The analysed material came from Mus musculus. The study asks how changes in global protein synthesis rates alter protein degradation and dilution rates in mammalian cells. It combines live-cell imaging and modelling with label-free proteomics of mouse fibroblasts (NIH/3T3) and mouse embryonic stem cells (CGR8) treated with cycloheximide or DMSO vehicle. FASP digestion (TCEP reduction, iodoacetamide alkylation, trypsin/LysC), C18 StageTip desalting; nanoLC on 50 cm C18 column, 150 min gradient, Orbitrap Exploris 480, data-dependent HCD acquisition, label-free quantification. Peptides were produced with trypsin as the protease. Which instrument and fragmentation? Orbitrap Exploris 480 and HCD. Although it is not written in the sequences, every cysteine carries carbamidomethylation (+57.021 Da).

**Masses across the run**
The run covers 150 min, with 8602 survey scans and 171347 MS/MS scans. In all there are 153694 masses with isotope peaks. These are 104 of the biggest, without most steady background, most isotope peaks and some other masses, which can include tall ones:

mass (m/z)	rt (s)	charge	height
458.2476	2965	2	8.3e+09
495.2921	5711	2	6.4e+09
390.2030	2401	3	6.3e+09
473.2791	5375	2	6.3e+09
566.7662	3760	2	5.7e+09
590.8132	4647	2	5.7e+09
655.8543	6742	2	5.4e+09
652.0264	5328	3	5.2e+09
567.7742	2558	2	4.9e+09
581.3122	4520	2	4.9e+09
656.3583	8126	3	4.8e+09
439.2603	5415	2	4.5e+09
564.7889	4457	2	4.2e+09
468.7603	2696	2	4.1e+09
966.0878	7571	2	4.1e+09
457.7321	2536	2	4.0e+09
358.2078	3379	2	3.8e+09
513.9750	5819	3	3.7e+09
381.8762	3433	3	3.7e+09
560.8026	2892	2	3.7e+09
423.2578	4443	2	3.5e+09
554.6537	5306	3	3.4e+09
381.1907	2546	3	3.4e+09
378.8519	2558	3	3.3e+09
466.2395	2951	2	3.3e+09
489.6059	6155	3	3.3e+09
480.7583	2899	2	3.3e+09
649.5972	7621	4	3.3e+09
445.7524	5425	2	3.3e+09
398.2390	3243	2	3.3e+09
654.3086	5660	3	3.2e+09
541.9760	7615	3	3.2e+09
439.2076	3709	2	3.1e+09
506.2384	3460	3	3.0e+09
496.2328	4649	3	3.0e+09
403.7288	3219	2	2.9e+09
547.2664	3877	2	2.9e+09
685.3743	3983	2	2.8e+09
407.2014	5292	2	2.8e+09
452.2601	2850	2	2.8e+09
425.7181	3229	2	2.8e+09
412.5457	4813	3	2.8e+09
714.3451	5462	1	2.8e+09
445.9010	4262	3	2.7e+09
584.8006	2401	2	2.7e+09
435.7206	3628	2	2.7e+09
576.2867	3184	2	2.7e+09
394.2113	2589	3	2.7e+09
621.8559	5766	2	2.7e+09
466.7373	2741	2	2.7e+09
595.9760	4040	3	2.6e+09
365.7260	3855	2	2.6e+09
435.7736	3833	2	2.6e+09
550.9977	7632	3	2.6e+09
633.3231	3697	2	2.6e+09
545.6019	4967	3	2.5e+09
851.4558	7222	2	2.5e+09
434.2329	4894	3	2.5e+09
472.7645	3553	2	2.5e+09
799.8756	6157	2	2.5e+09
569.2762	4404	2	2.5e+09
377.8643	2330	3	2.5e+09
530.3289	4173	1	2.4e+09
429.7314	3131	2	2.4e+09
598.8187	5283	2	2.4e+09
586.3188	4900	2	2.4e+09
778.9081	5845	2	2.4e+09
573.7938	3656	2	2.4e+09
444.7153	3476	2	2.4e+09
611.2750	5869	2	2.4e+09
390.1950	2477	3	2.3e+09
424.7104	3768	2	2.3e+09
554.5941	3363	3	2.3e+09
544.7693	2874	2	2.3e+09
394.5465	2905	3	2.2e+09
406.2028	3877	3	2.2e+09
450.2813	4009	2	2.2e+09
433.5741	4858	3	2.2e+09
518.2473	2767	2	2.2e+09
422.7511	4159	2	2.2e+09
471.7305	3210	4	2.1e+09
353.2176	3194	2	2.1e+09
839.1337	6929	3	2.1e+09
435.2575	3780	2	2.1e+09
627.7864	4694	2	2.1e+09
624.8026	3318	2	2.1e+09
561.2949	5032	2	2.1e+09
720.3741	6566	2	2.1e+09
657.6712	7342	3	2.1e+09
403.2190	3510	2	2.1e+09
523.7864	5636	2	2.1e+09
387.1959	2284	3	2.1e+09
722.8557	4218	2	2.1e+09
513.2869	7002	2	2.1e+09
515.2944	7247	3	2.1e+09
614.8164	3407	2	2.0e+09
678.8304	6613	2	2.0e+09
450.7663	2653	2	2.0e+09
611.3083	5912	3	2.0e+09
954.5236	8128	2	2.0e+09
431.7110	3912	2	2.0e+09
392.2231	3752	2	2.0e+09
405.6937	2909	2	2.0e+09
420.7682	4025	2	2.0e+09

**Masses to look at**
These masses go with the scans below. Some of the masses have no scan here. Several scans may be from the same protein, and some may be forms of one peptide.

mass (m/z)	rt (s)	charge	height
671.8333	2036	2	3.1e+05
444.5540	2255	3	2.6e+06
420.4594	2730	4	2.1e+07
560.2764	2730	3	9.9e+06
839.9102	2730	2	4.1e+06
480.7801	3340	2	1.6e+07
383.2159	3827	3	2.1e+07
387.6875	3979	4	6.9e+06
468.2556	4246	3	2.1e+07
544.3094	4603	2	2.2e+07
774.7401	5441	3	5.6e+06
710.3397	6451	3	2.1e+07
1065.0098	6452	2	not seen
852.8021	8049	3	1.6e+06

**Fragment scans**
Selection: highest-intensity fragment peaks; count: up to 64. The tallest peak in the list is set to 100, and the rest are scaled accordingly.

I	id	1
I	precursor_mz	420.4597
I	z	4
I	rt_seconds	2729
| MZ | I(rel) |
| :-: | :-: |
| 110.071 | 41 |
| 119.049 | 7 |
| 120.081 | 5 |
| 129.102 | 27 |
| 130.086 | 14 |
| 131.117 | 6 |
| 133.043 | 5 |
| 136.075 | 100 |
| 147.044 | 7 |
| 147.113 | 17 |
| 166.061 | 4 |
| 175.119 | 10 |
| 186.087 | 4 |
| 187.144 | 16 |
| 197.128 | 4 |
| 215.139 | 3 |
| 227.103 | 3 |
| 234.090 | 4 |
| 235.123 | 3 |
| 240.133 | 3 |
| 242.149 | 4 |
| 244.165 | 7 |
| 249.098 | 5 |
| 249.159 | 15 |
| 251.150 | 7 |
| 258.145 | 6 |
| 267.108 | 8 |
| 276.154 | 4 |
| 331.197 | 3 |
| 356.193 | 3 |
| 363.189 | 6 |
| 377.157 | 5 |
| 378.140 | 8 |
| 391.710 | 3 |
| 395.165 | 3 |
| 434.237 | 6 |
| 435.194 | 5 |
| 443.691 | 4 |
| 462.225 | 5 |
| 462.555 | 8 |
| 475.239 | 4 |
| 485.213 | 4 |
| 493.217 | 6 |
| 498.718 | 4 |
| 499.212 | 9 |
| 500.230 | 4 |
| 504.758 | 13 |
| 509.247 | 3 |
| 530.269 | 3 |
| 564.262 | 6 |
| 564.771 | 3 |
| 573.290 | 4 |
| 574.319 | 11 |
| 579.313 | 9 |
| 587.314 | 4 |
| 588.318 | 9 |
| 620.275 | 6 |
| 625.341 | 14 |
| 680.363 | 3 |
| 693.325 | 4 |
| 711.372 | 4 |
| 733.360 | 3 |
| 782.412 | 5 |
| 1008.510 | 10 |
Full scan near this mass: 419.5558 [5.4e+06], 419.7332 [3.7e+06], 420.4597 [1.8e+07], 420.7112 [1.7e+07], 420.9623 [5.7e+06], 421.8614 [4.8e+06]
Leading candidate: YLQEHPEAHGQIEK [almost certain]
Source protein: Dedicator of cytokinesis protein 1 (Dock1, Q8BUR4)
Ion assignments:
- 136.075: Y immonium
- 110.071: H immonium
- 129.102: y1-H2O
- 147.113: y1
- 249.159: a2
- 130.086: y1-NH3
- 504.758: y9^2
- 574.319: y5
- 1008.510: y9
- 267.108: internal EH
- 258.145: y2-H2O
- 620.275: internal PEAHGQ
- 249.098: internal EH-H2O
- 377.157: internal QEH-H2O
- 782.412: y7
- 435.194: internal HPEA
- 276.154: y2
- 573.290: y10^2
- 711.372: y6
- 693.325: b12-H2O^2
- 242.149: internal LQ
- 186.087: internal GQ
- 391.710: y7^2
- 564.771: y10-NH3^2
- 395.165: internal QEH
- 356.193: y6^2
- 227.103: internal PE

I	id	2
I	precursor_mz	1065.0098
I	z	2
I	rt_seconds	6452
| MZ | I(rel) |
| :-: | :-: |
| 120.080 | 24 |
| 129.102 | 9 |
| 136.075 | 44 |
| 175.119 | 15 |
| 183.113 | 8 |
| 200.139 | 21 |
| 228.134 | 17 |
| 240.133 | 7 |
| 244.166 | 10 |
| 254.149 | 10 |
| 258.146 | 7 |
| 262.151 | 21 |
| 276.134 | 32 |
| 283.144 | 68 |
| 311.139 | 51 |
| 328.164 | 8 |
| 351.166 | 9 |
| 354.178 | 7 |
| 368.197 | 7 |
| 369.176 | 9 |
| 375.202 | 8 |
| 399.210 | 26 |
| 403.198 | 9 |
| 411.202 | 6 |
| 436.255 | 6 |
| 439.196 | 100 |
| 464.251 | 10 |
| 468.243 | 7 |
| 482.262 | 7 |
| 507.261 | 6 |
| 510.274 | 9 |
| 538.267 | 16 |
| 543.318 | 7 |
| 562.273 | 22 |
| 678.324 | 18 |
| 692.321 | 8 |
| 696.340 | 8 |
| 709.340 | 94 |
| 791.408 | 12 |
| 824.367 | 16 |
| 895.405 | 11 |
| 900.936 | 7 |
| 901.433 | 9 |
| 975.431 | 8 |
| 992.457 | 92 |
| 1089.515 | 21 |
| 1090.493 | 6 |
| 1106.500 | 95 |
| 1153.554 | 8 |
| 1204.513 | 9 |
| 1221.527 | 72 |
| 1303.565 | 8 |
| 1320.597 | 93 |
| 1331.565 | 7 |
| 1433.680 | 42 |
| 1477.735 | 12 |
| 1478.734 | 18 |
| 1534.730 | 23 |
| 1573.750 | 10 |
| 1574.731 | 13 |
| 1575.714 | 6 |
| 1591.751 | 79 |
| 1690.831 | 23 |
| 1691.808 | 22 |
Leading candidate: YFQVGTIVDNPADFYHSR [almost certain]
Source protein: Deoxynucleotidyltransferase terminal-interacting protein 2 (Dnttip2, Q8R2M2)
Ion assignments:
- 439.196: b3
- 1106.500: y9
- 709.340: y5
- 1320.597: y11
- 992.457: y8
- 1591.751: y14
- 1221.527: y10
- 283.144: a2
- 311.139: b2
- 136.075: Y immonium
- 1433.680: y12
- 276.134: internal FQ
- 399.210: y3
- 120.080: F immonium
- 1534.730: y13
- 1690.831: y15
- 562.273: y4
- 262.151: y2
- 200.139: internal QV-CO
- 678.324: b6-H2O
- 228.134: internal QV
- 824.367: y6
- 538.267: b4
- 175.119: y1
- 1574.731: y14-NH3
- 791.408: b7-H2O
- 895.405: y7
- 1573.750: y14-H2O
- 901.433: y16-NH3^2
- 510.274: a4
- 1303.565: y11-NH3
- 696.340: b6
- 975.431: y8-NH3
- 375.202: internal FQV
- 692.321: y5-NH3
- 900.936: y16-H2O^2
- 240.133: internal VGT-H2O
- 258.146: internal VGT
- 411.202: a3

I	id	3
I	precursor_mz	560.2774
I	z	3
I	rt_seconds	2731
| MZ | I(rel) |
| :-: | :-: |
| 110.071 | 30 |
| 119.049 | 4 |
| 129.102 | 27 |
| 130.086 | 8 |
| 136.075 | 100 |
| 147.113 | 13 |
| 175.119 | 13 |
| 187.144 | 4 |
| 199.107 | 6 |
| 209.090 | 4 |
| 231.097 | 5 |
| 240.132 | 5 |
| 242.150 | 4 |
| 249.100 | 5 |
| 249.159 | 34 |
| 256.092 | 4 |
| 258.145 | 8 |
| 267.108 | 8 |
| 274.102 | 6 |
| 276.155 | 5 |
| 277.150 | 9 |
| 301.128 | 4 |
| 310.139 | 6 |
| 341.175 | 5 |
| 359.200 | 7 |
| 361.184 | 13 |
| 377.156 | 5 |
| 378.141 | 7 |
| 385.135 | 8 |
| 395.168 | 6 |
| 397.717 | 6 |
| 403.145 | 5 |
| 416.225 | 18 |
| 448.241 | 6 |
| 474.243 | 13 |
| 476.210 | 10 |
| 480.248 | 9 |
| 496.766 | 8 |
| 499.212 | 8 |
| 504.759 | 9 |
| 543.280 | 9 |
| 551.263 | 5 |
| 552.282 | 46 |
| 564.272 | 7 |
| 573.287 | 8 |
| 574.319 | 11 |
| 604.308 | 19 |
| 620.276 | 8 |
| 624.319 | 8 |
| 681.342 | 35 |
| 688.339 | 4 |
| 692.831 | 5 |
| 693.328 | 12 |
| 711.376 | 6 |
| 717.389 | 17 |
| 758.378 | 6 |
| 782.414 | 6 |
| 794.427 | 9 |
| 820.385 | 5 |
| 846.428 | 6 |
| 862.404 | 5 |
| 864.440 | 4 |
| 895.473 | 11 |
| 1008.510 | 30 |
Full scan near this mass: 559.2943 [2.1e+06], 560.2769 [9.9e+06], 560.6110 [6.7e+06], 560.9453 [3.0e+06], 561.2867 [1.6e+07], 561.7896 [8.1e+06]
Same neutral mass as scan 1, in a different charge state and at about the same time. Recurring here: scan 1's y1, y2, y5, y6, y7, y9, y9^2 and y10^2.
Leading candidate: YLQEHPEAHGQIEK [almost certain]
Source protein: Dedicator of cytokinesis protein 1 (Dock1, Q8BUR4)
Ion assignments:
- 136.075: Y immonium
- 249.159: a2
- 110.071: H immonium
- 1008.510: y9
- 129.102: y1-H2O
- 147.113: y1
- 693.328: b12-H2O^2
- 574.319: y5
- 476.210: b8-NH3^2
- 504.759: y9^2
- 130.086: y1-NH3
- 573.287: y10^2
- 258.145: y2-H2O
- 620.276: internal PEAHGQ
- 267.108: internal EH
- 395.168: internal QEH
- 782.414: y7
- 758.378: y13^2
- 711.376: y6
- 692.831: y12-H2O^2
- 276.155: y2
- 377.156: internal QEH-H2O
- 249.100: internal EH-H2O
- 242.150: internal LQ

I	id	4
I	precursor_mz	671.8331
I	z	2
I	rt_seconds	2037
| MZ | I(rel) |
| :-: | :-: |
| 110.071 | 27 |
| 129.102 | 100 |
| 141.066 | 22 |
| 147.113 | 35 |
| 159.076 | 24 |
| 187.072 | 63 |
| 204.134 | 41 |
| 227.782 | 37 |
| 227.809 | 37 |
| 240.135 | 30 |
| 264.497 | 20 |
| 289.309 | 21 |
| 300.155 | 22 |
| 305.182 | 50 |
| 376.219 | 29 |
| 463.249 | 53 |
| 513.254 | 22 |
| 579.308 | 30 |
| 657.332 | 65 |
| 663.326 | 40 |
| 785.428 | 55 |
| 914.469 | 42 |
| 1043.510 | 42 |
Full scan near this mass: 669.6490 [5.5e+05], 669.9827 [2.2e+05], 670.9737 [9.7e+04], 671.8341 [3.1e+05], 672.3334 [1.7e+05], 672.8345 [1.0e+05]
Leading candidate: GELEEKGHSATGK [almost certain]
Source protein: Dedicator of cytokinesis protein 1 (Dock1, Q8BUR4)
Ion assignments:
- 129.102: y1-H2O
- 657.332: y7
- 187.072: b2
- 785.428: y8
- 463.249: y5
- 305.182: y3
- 914.469: y9
- 1043.510: y10
- 204.134: y2
- 663.326: prec-NH3^2
- 147.113: y1
- 376.219: y4
- 110.071: H immonium
- 159.076: a2
- 513.254: y10-H2O^2
- 300.155: b3

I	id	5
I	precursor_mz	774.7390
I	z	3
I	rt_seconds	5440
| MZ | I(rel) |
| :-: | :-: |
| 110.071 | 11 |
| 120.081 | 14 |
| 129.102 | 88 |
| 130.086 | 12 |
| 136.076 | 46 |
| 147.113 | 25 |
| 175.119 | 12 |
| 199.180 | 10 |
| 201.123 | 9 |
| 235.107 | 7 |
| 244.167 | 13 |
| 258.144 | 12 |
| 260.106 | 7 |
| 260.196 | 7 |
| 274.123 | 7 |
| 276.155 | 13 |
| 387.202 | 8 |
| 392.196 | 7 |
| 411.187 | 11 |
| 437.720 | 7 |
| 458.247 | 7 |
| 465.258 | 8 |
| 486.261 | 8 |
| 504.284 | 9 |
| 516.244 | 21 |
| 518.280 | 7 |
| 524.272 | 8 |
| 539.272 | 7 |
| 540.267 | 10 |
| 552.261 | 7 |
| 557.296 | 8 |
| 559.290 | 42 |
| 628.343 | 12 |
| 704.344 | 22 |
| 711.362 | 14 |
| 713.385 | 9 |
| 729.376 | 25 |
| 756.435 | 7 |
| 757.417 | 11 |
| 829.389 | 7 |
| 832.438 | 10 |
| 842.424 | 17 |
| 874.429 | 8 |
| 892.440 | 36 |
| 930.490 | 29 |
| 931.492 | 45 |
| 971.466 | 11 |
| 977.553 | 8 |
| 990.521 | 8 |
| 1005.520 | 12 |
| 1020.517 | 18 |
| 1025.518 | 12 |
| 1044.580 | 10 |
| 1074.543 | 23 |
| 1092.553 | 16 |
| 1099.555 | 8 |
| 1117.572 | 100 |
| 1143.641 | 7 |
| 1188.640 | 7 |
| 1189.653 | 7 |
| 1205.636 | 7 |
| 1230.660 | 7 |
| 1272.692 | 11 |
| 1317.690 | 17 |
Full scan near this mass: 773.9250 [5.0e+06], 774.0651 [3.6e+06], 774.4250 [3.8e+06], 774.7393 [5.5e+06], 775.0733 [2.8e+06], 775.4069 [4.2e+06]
Leading candidate: KLEDAATYLSLPSTKGELEEK [almost certain]
Source protein: Dedicator of cytokinesis protein 1 (Dock1, Q8BUR4)
Ion assignments:
- 1117.572: y10
- 129.102: y1-H2O
- 136.076: Y immonium
- 559.290: y10^2
- 892.440: b8
- 729.376: b7
- 147.113: y1
- 1074.543: b10-H2O
- 704.344: y6
- 1020.517: y9
- 1317.690: y12
- 1092.553: b10
- 711.362: b7-H2O
- 276.155: y2
- 1005.520: b9
- 130.086: y1-NH3
- 258.144: y2-H2O
- 540.267: b5-NH3
- 832.438: y7
- 201.123: internal LS
- 874.429: b8-H2O
- 557.296: b5
- 1099.555: y10-H2O
- 486.261: b4
- 518.280: y4
- 437.720: b8-H2O^2
- 1230.660: y11
- 458.247: y8-H2O^2
- 1205.636: b11

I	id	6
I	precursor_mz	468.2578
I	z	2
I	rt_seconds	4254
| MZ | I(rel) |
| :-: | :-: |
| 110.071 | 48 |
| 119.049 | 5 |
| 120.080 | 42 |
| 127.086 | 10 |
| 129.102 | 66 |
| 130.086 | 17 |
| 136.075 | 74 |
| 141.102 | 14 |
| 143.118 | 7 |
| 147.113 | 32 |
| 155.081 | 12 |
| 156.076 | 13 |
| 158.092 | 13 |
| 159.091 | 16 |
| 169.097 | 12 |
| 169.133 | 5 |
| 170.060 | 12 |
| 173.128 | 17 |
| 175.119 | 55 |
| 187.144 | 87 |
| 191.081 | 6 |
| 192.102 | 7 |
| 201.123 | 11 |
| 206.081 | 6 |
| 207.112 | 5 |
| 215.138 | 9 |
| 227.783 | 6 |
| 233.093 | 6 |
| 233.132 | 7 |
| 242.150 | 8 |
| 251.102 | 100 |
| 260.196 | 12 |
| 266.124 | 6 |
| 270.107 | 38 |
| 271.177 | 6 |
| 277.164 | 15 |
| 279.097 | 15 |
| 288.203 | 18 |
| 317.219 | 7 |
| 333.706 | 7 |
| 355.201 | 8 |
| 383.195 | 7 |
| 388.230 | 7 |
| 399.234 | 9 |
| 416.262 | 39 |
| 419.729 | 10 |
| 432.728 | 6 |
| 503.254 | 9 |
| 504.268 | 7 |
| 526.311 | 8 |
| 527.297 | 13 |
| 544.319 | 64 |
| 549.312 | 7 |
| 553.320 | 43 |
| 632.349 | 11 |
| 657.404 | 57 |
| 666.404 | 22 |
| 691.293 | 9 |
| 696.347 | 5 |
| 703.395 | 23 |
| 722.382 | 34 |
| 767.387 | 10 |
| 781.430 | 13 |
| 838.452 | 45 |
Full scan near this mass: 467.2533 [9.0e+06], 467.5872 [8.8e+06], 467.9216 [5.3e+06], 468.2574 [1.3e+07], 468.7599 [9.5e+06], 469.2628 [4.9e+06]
Leading candidate: PGDIHQIR [almost certain]
Source protein: Dedicator of cytokinesis protein 1 (Dock1, Q8BUR4)
Ion assignments:
- 175.119: y1
- 110.071: H immonium
- 838.452: y7
- 553.320: y4
- 416.262: y3
- 270.107: b3
- 666.404: y5
- 288.203: y2
- 277.164: y4^2
- 158.092: y1-NH3
- 781.430: y6
- 155.081: b2
- 419.729: y7^2
- 127.086: a2
- 399.234: y3-NH3
- 383.195: b4
- 333.706: y5^2
- 271.177: y2-NH3

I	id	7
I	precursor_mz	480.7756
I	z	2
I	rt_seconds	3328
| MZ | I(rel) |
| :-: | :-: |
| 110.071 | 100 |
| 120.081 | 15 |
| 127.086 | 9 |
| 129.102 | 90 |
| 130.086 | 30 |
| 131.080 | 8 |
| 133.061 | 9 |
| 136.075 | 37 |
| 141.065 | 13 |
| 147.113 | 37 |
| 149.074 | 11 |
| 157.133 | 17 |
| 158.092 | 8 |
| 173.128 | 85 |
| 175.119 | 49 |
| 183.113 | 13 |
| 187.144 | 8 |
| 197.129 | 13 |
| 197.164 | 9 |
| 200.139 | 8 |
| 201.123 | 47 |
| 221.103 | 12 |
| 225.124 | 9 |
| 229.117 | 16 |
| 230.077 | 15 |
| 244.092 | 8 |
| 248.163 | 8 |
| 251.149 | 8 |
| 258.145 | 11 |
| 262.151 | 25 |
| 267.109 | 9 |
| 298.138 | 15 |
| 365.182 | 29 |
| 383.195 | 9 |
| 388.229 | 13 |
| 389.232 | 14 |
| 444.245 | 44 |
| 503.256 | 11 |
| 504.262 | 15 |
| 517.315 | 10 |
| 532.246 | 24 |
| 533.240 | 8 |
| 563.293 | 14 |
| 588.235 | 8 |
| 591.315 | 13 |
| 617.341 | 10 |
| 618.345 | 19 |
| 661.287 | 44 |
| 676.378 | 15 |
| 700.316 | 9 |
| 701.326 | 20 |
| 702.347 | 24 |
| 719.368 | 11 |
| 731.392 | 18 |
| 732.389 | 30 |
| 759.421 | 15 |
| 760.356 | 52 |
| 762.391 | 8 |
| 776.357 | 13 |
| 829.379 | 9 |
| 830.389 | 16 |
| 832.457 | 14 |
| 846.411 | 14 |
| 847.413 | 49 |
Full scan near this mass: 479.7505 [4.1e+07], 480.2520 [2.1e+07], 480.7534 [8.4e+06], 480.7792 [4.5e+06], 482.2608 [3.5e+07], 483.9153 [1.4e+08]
Leading candidate: KLQFPAEK [highly likely]
Source protein: Deoxynucleotidyltransferase terminal-interacting protein 2 (Dnttip2, Q8R2M2)
Ion assignments:
- 129.102: y1-H2O
- 444.245: y4
- 147.113: y1
- 130.086: y1-NH3
- 702.347: y6-NH3
- 120.081: F immonium
- 832.457: y7
- 591.315: y5
- 258.145: y2-H2O
- 719.368: y6
- 517.315: b4

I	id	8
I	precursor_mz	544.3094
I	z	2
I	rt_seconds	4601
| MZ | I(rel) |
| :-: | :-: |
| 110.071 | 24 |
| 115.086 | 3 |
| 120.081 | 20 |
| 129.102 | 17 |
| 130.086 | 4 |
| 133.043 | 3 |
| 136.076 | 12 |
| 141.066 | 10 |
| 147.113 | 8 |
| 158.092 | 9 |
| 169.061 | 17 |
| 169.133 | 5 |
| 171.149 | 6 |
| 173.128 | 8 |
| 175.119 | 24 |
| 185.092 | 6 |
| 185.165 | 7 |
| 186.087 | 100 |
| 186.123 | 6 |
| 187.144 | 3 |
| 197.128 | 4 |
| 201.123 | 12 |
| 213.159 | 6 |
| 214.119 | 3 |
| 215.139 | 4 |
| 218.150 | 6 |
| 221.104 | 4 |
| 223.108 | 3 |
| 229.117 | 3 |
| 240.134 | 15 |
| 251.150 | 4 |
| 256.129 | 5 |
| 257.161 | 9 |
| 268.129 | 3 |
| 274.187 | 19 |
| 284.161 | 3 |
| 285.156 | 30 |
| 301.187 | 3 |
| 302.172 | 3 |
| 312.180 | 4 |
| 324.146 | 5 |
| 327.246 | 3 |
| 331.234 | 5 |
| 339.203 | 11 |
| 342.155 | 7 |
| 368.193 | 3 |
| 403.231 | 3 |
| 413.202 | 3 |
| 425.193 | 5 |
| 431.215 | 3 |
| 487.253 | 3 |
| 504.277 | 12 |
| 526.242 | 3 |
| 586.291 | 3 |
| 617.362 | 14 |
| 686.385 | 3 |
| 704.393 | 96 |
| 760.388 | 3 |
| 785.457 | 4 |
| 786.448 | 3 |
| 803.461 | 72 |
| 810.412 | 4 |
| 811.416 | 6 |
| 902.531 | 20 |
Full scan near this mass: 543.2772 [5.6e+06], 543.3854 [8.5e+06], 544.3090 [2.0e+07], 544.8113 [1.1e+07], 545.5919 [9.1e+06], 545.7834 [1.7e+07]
Leading candidate: ANVVSLTEVR [almost certain]
Source protein: Deoxynucleotidyltransferase terminal-interacting protein 2 (Dnttip2, Q8R2M2)
Ion assignments:
- 186.087: b2
- 704.393: y6
- 803.461: y7
- 285.156: b3
- 175.119: y1
- 902.531: y8
- 274.187: y2
- 169.061: b2-NH3
- 617.362: y5
- 201.123: internal SL
- 504.277: y4
- 158.092: a2
- 257.161: a3
- 173.128: internal SL-CO
- 186.123: internal NV-CO
- 215.139: internal LT
- 785.457: y7-H2O
- 197.128: internal LT-H2O
- 686.385: y6-H2O
- 403.231: y3
- 487.253: y4-NH3
- 187.144: internal LT-CO
- 214.119: internal NV
- 284.161: internal SLT-H2O
- 431.215: internal SLTE
- 268.129: b3-NH3
- 302.172: internal SLT
- 229.117: internal EV

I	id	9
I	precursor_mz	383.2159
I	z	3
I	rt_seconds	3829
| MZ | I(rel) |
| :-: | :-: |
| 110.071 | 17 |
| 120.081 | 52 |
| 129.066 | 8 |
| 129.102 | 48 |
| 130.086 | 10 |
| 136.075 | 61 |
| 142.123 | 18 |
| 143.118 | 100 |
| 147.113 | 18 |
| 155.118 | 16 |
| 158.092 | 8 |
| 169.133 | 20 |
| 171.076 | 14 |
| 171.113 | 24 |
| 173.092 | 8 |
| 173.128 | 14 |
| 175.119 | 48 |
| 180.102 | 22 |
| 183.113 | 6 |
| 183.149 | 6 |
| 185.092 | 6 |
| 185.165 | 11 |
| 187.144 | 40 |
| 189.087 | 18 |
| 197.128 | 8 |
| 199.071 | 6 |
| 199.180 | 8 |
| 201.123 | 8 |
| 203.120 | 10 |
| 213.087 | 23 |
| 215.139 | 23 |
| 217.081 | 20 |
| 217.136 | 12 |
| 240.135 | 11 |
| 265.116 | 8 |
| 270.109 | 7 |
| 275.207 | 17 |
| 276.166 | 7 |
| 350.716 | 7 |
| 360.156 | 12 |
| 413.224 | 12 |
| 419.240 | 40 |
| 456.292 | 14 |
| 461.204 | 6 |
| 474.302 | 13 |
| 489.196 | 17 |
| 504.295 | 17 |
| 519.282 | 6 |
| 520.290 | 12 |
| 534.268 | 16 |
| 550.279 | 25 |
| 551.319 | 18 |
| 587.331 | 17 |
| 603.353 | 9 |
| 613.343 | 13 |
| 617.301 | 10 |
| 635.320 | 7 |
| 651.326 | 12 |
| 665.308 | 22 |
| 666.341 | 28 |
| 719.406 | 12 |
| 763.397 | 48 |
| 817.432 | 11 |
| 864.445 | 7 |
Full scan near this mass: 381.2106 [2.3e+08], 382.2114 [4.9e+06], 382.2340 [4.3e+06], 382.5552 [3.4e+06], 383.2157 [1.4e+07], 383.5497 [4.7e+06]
Leading candidate: AVITPDFEKK [almost certain]
Source protein: Deoxynucleotidyltransferase terminal-interacting protein 2 (Dnttip2, Q8R2M2)
Ion assignments:
- 143.118: a2
- 120.081: F immonium
- 763.397: y6
- 129.102: y1-H2O
- 666.341: y5
- 171.113: b2
- 551.319: y4
- 147.113: y1
- 489.196: internal PDFE
- 275.207: y2
- 360.156: internal PDF
- 130.086: y1-NH3
- 276.166: y4^2
- 864.445: y7
- 461.204: internal TPDF

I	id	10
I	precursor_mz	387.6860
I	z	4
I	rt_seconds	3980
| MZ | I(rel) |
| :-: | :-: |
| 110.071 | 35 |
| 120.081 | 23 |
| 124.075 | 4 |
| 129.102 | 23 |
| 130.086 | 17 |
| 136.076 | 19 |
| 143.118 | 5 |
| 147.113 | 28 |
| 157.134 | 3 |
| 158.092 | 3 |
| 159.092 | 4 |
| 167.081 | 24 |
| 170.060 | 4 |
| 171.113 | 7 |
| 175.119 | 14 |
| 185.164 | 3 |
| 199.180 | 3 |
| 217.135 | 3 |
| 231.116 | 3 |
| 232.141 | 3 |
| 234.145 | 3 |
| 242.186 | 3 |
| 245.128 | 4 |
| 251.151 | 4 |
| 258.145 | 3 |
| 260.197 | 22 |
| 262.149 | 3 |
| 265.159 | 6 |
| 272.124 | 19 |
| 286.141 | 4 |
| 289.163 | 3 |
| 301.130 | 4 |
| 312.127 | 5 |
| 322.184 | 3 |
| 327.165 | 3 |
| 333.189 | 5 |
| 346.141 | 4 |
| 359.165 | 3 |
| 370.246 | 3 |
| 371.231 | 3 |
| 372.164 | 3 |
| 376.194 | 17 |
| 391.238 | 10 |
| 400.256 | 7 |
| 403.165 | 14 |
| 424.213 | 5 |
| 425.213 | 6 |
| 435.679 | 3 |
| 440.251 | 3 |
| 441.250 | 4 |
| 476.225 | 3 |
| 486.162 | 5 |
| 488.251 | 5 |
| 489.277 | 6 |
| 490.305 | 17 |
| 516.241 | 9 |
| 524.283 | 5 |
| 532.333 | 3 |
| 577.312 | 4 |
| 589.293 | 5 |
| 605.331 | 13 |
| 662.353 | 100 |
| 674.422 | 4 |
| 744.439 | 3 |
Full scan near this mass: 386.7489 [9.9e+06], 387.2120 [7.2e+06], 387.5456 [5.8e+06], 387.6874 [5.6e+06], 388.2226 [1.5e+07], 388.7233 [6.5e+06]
Leading candidate: QMEDYHYAHLIK [highly likely]
Source protein: Dedicator of cytokinesis protein 1 (Dock1, Q8BUR4)
Ion assignments:
- 110.071: H immonium
- 147.113: y1
- 129.102: y1-H2O
- 260.197: y2
- 136.076: Y immonium
- 130.086: y1-NH3
- 486.162: b4-H2O
- 441.250: y7^2
- 242.186: y2-H2O
- 744.439: y6
- 372.164: internal HYA
Probable second peptide in the scan: SSHLVFINSR, 3+, precursor 387.21. Ions: y1 175.119, y2 262.149, y3 376.194, b4 425.213, y4 489.277, b5 524.283

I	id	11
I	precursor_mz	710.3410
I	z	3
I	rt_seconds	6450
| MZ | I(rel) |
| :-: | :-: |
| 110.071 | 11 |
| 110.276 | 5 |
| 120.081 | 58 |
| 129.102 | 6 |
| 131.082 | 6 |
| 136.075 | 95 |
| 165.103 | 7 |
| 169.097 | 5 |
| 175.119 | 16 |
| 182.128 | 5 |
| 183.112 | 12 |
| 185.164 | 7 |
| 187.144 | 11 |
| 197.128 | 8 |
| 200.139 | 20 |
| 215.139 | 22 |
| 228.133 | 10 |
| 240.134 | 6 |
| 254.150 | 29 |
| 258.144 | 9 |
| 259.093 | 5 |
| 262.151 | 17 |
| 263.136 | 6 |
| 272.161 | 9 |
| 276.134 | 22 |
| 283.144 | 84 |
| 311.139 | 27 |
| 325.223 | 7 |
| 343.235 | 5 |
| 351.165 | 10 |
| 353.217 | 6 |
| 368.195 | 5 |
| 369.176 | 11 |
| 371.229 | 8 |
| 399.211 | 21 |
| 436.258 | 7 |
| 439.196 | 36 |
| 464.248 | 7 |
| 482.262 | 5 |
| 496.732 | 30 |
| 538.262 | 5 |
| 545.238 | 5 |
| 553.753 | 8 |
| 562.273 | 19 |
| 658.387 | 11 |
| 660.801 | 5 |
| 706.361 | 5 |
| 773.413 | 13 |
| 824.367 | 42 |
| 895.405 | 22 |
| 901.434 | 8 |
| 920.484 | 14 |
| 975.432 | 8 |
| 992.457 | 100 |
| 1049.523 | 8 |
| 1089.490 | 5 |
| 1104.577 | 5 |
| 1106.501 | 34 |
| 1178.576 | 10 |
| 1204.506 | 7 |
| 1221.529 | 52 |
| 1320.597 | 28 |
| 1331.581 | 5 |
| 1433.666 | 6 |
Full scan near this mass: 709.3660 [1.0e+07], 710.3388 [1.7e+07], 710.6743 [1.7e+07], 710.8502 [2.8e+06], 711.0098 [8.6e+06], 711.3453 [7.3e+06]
Same neutral mass as scan 2, in a different charge state and at about the same time. Recurring here: scan 2's y4, y6, y7, y8, y9, y10, y11 and y12.
Leading candidate: YFQVGTIVDNPADFYHSR [almost certain]
Source protein: Deoxynucleotidyltransferase terminal-interacting protein 2 (Dnttip2, Q8R2M2)
Ion assignments:
- 992.457: y8
- 136.075: Y immonium
- 283.144: a2
- 120.081: F immonium
- 1221.529: y10
- 824.367: y6
- 439.196: b3
- 1106.501: y9
- 496.732: y8^2
- 254.150: internal GTI-H2O
- 1320.597: y11
- 311.139: b2
- 895.405: y7
- 276.134: internal FQ
- 215.139: internal TI
- 399.211: y3
- 200.139: internal QV-CO
- 562.273: y4
- 262.151: y2
- 175.119: y1
- 110.071: H immonium
- 187.144: internal TI-CO
- 228.133: internal QV
- 272.161: internal GTI
- 258.144: internal VGT
- 975.432: y8-NH3
- 197.128: internal TI-H2O
- 371.229: internal VGTI
- 901.434: y16-NH3^2
- 553.753: y9^2
- 1204.506: y10-NH3
- 240.134: internal VGT-H2O
- 1433.666: y12
- 538.262: b4
- 660.801: y11^2
- 169.097: internal PA

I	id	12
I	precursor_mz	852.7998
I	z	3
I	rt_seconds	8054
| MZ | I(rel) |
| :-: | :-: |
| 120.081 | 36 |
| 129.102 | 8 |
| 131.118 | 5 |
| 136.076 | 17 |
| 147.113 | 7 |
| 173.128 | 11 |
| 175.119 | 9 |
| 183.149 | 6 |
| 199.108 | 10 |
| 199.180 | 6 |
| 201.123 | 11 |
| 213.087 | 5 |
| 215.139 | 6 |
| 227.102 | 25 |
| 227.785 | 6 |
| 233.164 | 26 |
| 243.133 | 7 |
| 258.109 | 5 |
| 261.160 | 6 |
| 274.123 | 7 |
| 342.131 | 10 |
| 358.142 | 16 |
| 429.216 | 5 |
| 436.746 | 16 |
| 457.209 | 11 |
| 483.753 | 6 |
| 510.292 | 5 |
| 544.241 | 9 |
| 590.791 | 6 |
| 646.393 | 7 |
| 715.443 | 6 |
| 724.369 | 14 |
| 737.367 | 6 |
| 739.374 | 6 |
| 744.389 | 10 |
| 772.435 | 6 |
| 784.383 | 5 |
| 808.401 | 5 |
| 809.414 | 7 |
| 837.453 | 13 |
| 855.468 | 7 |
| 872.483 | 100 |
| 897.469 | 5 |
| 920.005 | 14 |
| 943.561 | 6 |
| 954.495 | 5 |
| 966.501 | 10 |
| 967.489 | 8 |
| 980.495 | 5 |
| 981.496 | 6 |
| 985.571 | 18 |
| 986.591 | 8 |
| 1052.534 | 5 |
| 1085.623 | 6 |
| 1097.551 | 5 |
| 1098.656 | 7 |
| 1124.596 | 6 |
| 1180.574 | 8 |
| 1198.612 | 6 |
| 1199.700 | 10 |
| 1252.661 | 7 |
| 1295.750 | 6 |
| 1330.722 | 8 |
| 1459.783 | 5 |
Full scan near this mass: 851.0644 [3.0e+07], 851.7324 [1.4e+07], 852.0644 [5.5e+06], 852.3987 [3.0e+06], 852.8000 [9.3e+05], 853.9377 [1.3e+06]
Leading candidate: FIPEMVGPILEMTLIPETELRK [highly likely]
Source protein: Dedicator of cytokinesis protein 1 (Dock1, Q8BUR4)
Ion assignments:
- 872.483: y7
- 120.081: F immonium
- 233.164: a2
- 227.102: internal PE
- 985.571: y8
- 358.142: internal PEM
- 436.746: y7^2
- 457.209: internal PEMV
- 1199.700: y10
- 199.108: internal PE-CO
- 129.102: y1-H2O
- 243.133: internal LE
- 147.113: y1
- 1098.656: y9
- 646.393: y5
- 261.160: b2
- 215.139: internal TL
- 1459.783: y12

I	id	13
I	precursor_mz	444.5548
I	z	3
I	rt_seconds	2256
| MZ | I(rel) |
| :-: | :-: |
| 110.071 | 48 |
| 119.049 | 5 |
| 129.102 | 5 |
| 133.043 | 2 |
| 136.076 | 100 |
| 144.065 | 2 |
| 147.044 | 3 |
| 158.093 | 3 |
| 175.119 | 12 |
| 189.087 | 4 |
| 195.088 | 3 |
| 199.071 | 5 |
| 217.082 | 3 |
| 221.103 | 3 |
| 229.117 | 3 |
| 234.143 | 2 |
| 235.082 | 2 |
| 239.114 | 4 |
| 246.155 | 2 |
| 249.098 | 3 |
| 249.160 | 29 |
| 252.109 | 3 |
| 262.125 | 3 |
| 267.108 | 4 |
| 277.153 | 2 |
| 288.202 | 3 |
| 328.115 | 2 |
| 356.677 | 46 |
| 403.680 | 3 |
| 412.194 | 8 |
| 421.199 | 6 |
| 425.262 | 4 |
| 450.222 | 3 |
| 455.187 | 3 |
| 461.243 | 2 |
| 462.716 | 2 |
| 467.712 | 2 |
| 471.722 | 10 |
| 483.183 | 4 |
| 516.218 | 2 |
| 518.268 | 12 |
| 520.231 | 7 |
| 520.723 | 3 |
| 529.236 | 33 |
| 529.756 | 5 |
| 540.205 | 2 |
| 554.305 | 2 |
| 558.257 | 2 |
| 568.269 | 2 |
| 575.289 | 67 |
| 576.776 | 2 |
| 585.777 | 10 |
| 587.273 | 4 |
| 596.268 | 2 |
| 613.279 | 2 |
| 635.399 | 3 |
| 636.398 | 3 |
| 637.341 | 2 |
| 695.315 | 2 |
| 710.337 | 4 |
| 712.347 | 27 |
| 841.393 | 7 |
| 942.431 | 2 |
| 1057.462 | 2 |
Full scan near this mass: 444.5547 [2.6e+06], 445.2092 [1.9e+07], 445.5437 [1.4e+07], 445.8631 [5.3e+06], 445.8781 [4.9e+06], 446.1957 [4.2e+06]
Leading candidate: KHCVPPYSESK [highly likely]
Source protein: Deoxynucleotidyltransferase terminal-interacting protein 2 (Dnttip2, Q8R2M2)
Ion assignments:
- 136.076: Y immonium
- 110.071: H immonium
- 129.102: y1-H2O
- 710.337: y6
- 450.222: y4
- 234.143: y2
- 596.268: y5-NH3
- 613.279: y5
- 133.043: C(cam) immonium
Probable second peptide in the scan: YIDTEHGGSQAR, 3+, precursor 445.21. Ions: y1 175.119, y2 246.155, b2 277.153, y4 461.243, y5 518.268, y6 575.289, y7 712.347, y8 841.393, y10 1057.462

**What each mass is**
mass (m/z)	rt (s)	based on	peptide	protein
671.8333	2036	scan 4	GELEEKGHSATGK	Dock1
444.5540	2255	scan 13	KHCVPPYSESK	Dnttip2
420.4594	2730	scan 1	YLQEHPEAHGQIEK	Dock1
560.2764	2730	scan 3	YLQEHPEAHGQIEK	Dock1
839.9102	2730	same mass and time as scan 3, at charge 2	YLQEHPEAHGQIEK	Dock1
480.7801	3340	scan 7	KLQFPAEK	Dnttip2
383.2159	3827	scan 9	AVITPDFEKK	Dnttip2
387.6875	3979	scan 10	QMEDYHYAHLIK	Dock1
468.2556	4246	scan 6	PGDIHQIR	Dock1
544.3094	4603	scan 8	ANVVSLTEVR	Dnttip2
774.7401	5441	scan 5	KLEDAATYLSLPSTKGELEEK	Dock1
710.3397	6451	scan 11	YFQVGTIVDNPADFYHSR	Dnttip2
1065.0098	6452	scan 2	YFQVGTIVDNPADFYHSR	Dnttip2
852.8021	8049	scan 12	FIPEMVGPILEMTLIPETELRK	Dock1

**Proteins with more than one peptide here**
- Scans 1, 3, 4, 5, 6, 10 and 12: 6 peptides of Dedicator of cytokinesis protein 1 (Dock1, Q8BUR4). These scans cover residues 389-396, 560-587, 941-952, 1080-1101 and 1550-1563 of its 1865 residues.
- Scans 2, 7, 8, 9, 11 and 13: 5 peptides of Deoxynucleotidyltransferase terminal-interacting protein 2 (Dnttip2, Q8R2M2). These scans cover residues 199-206, 285-294, 609-628 and 689-706 of its 758 residues.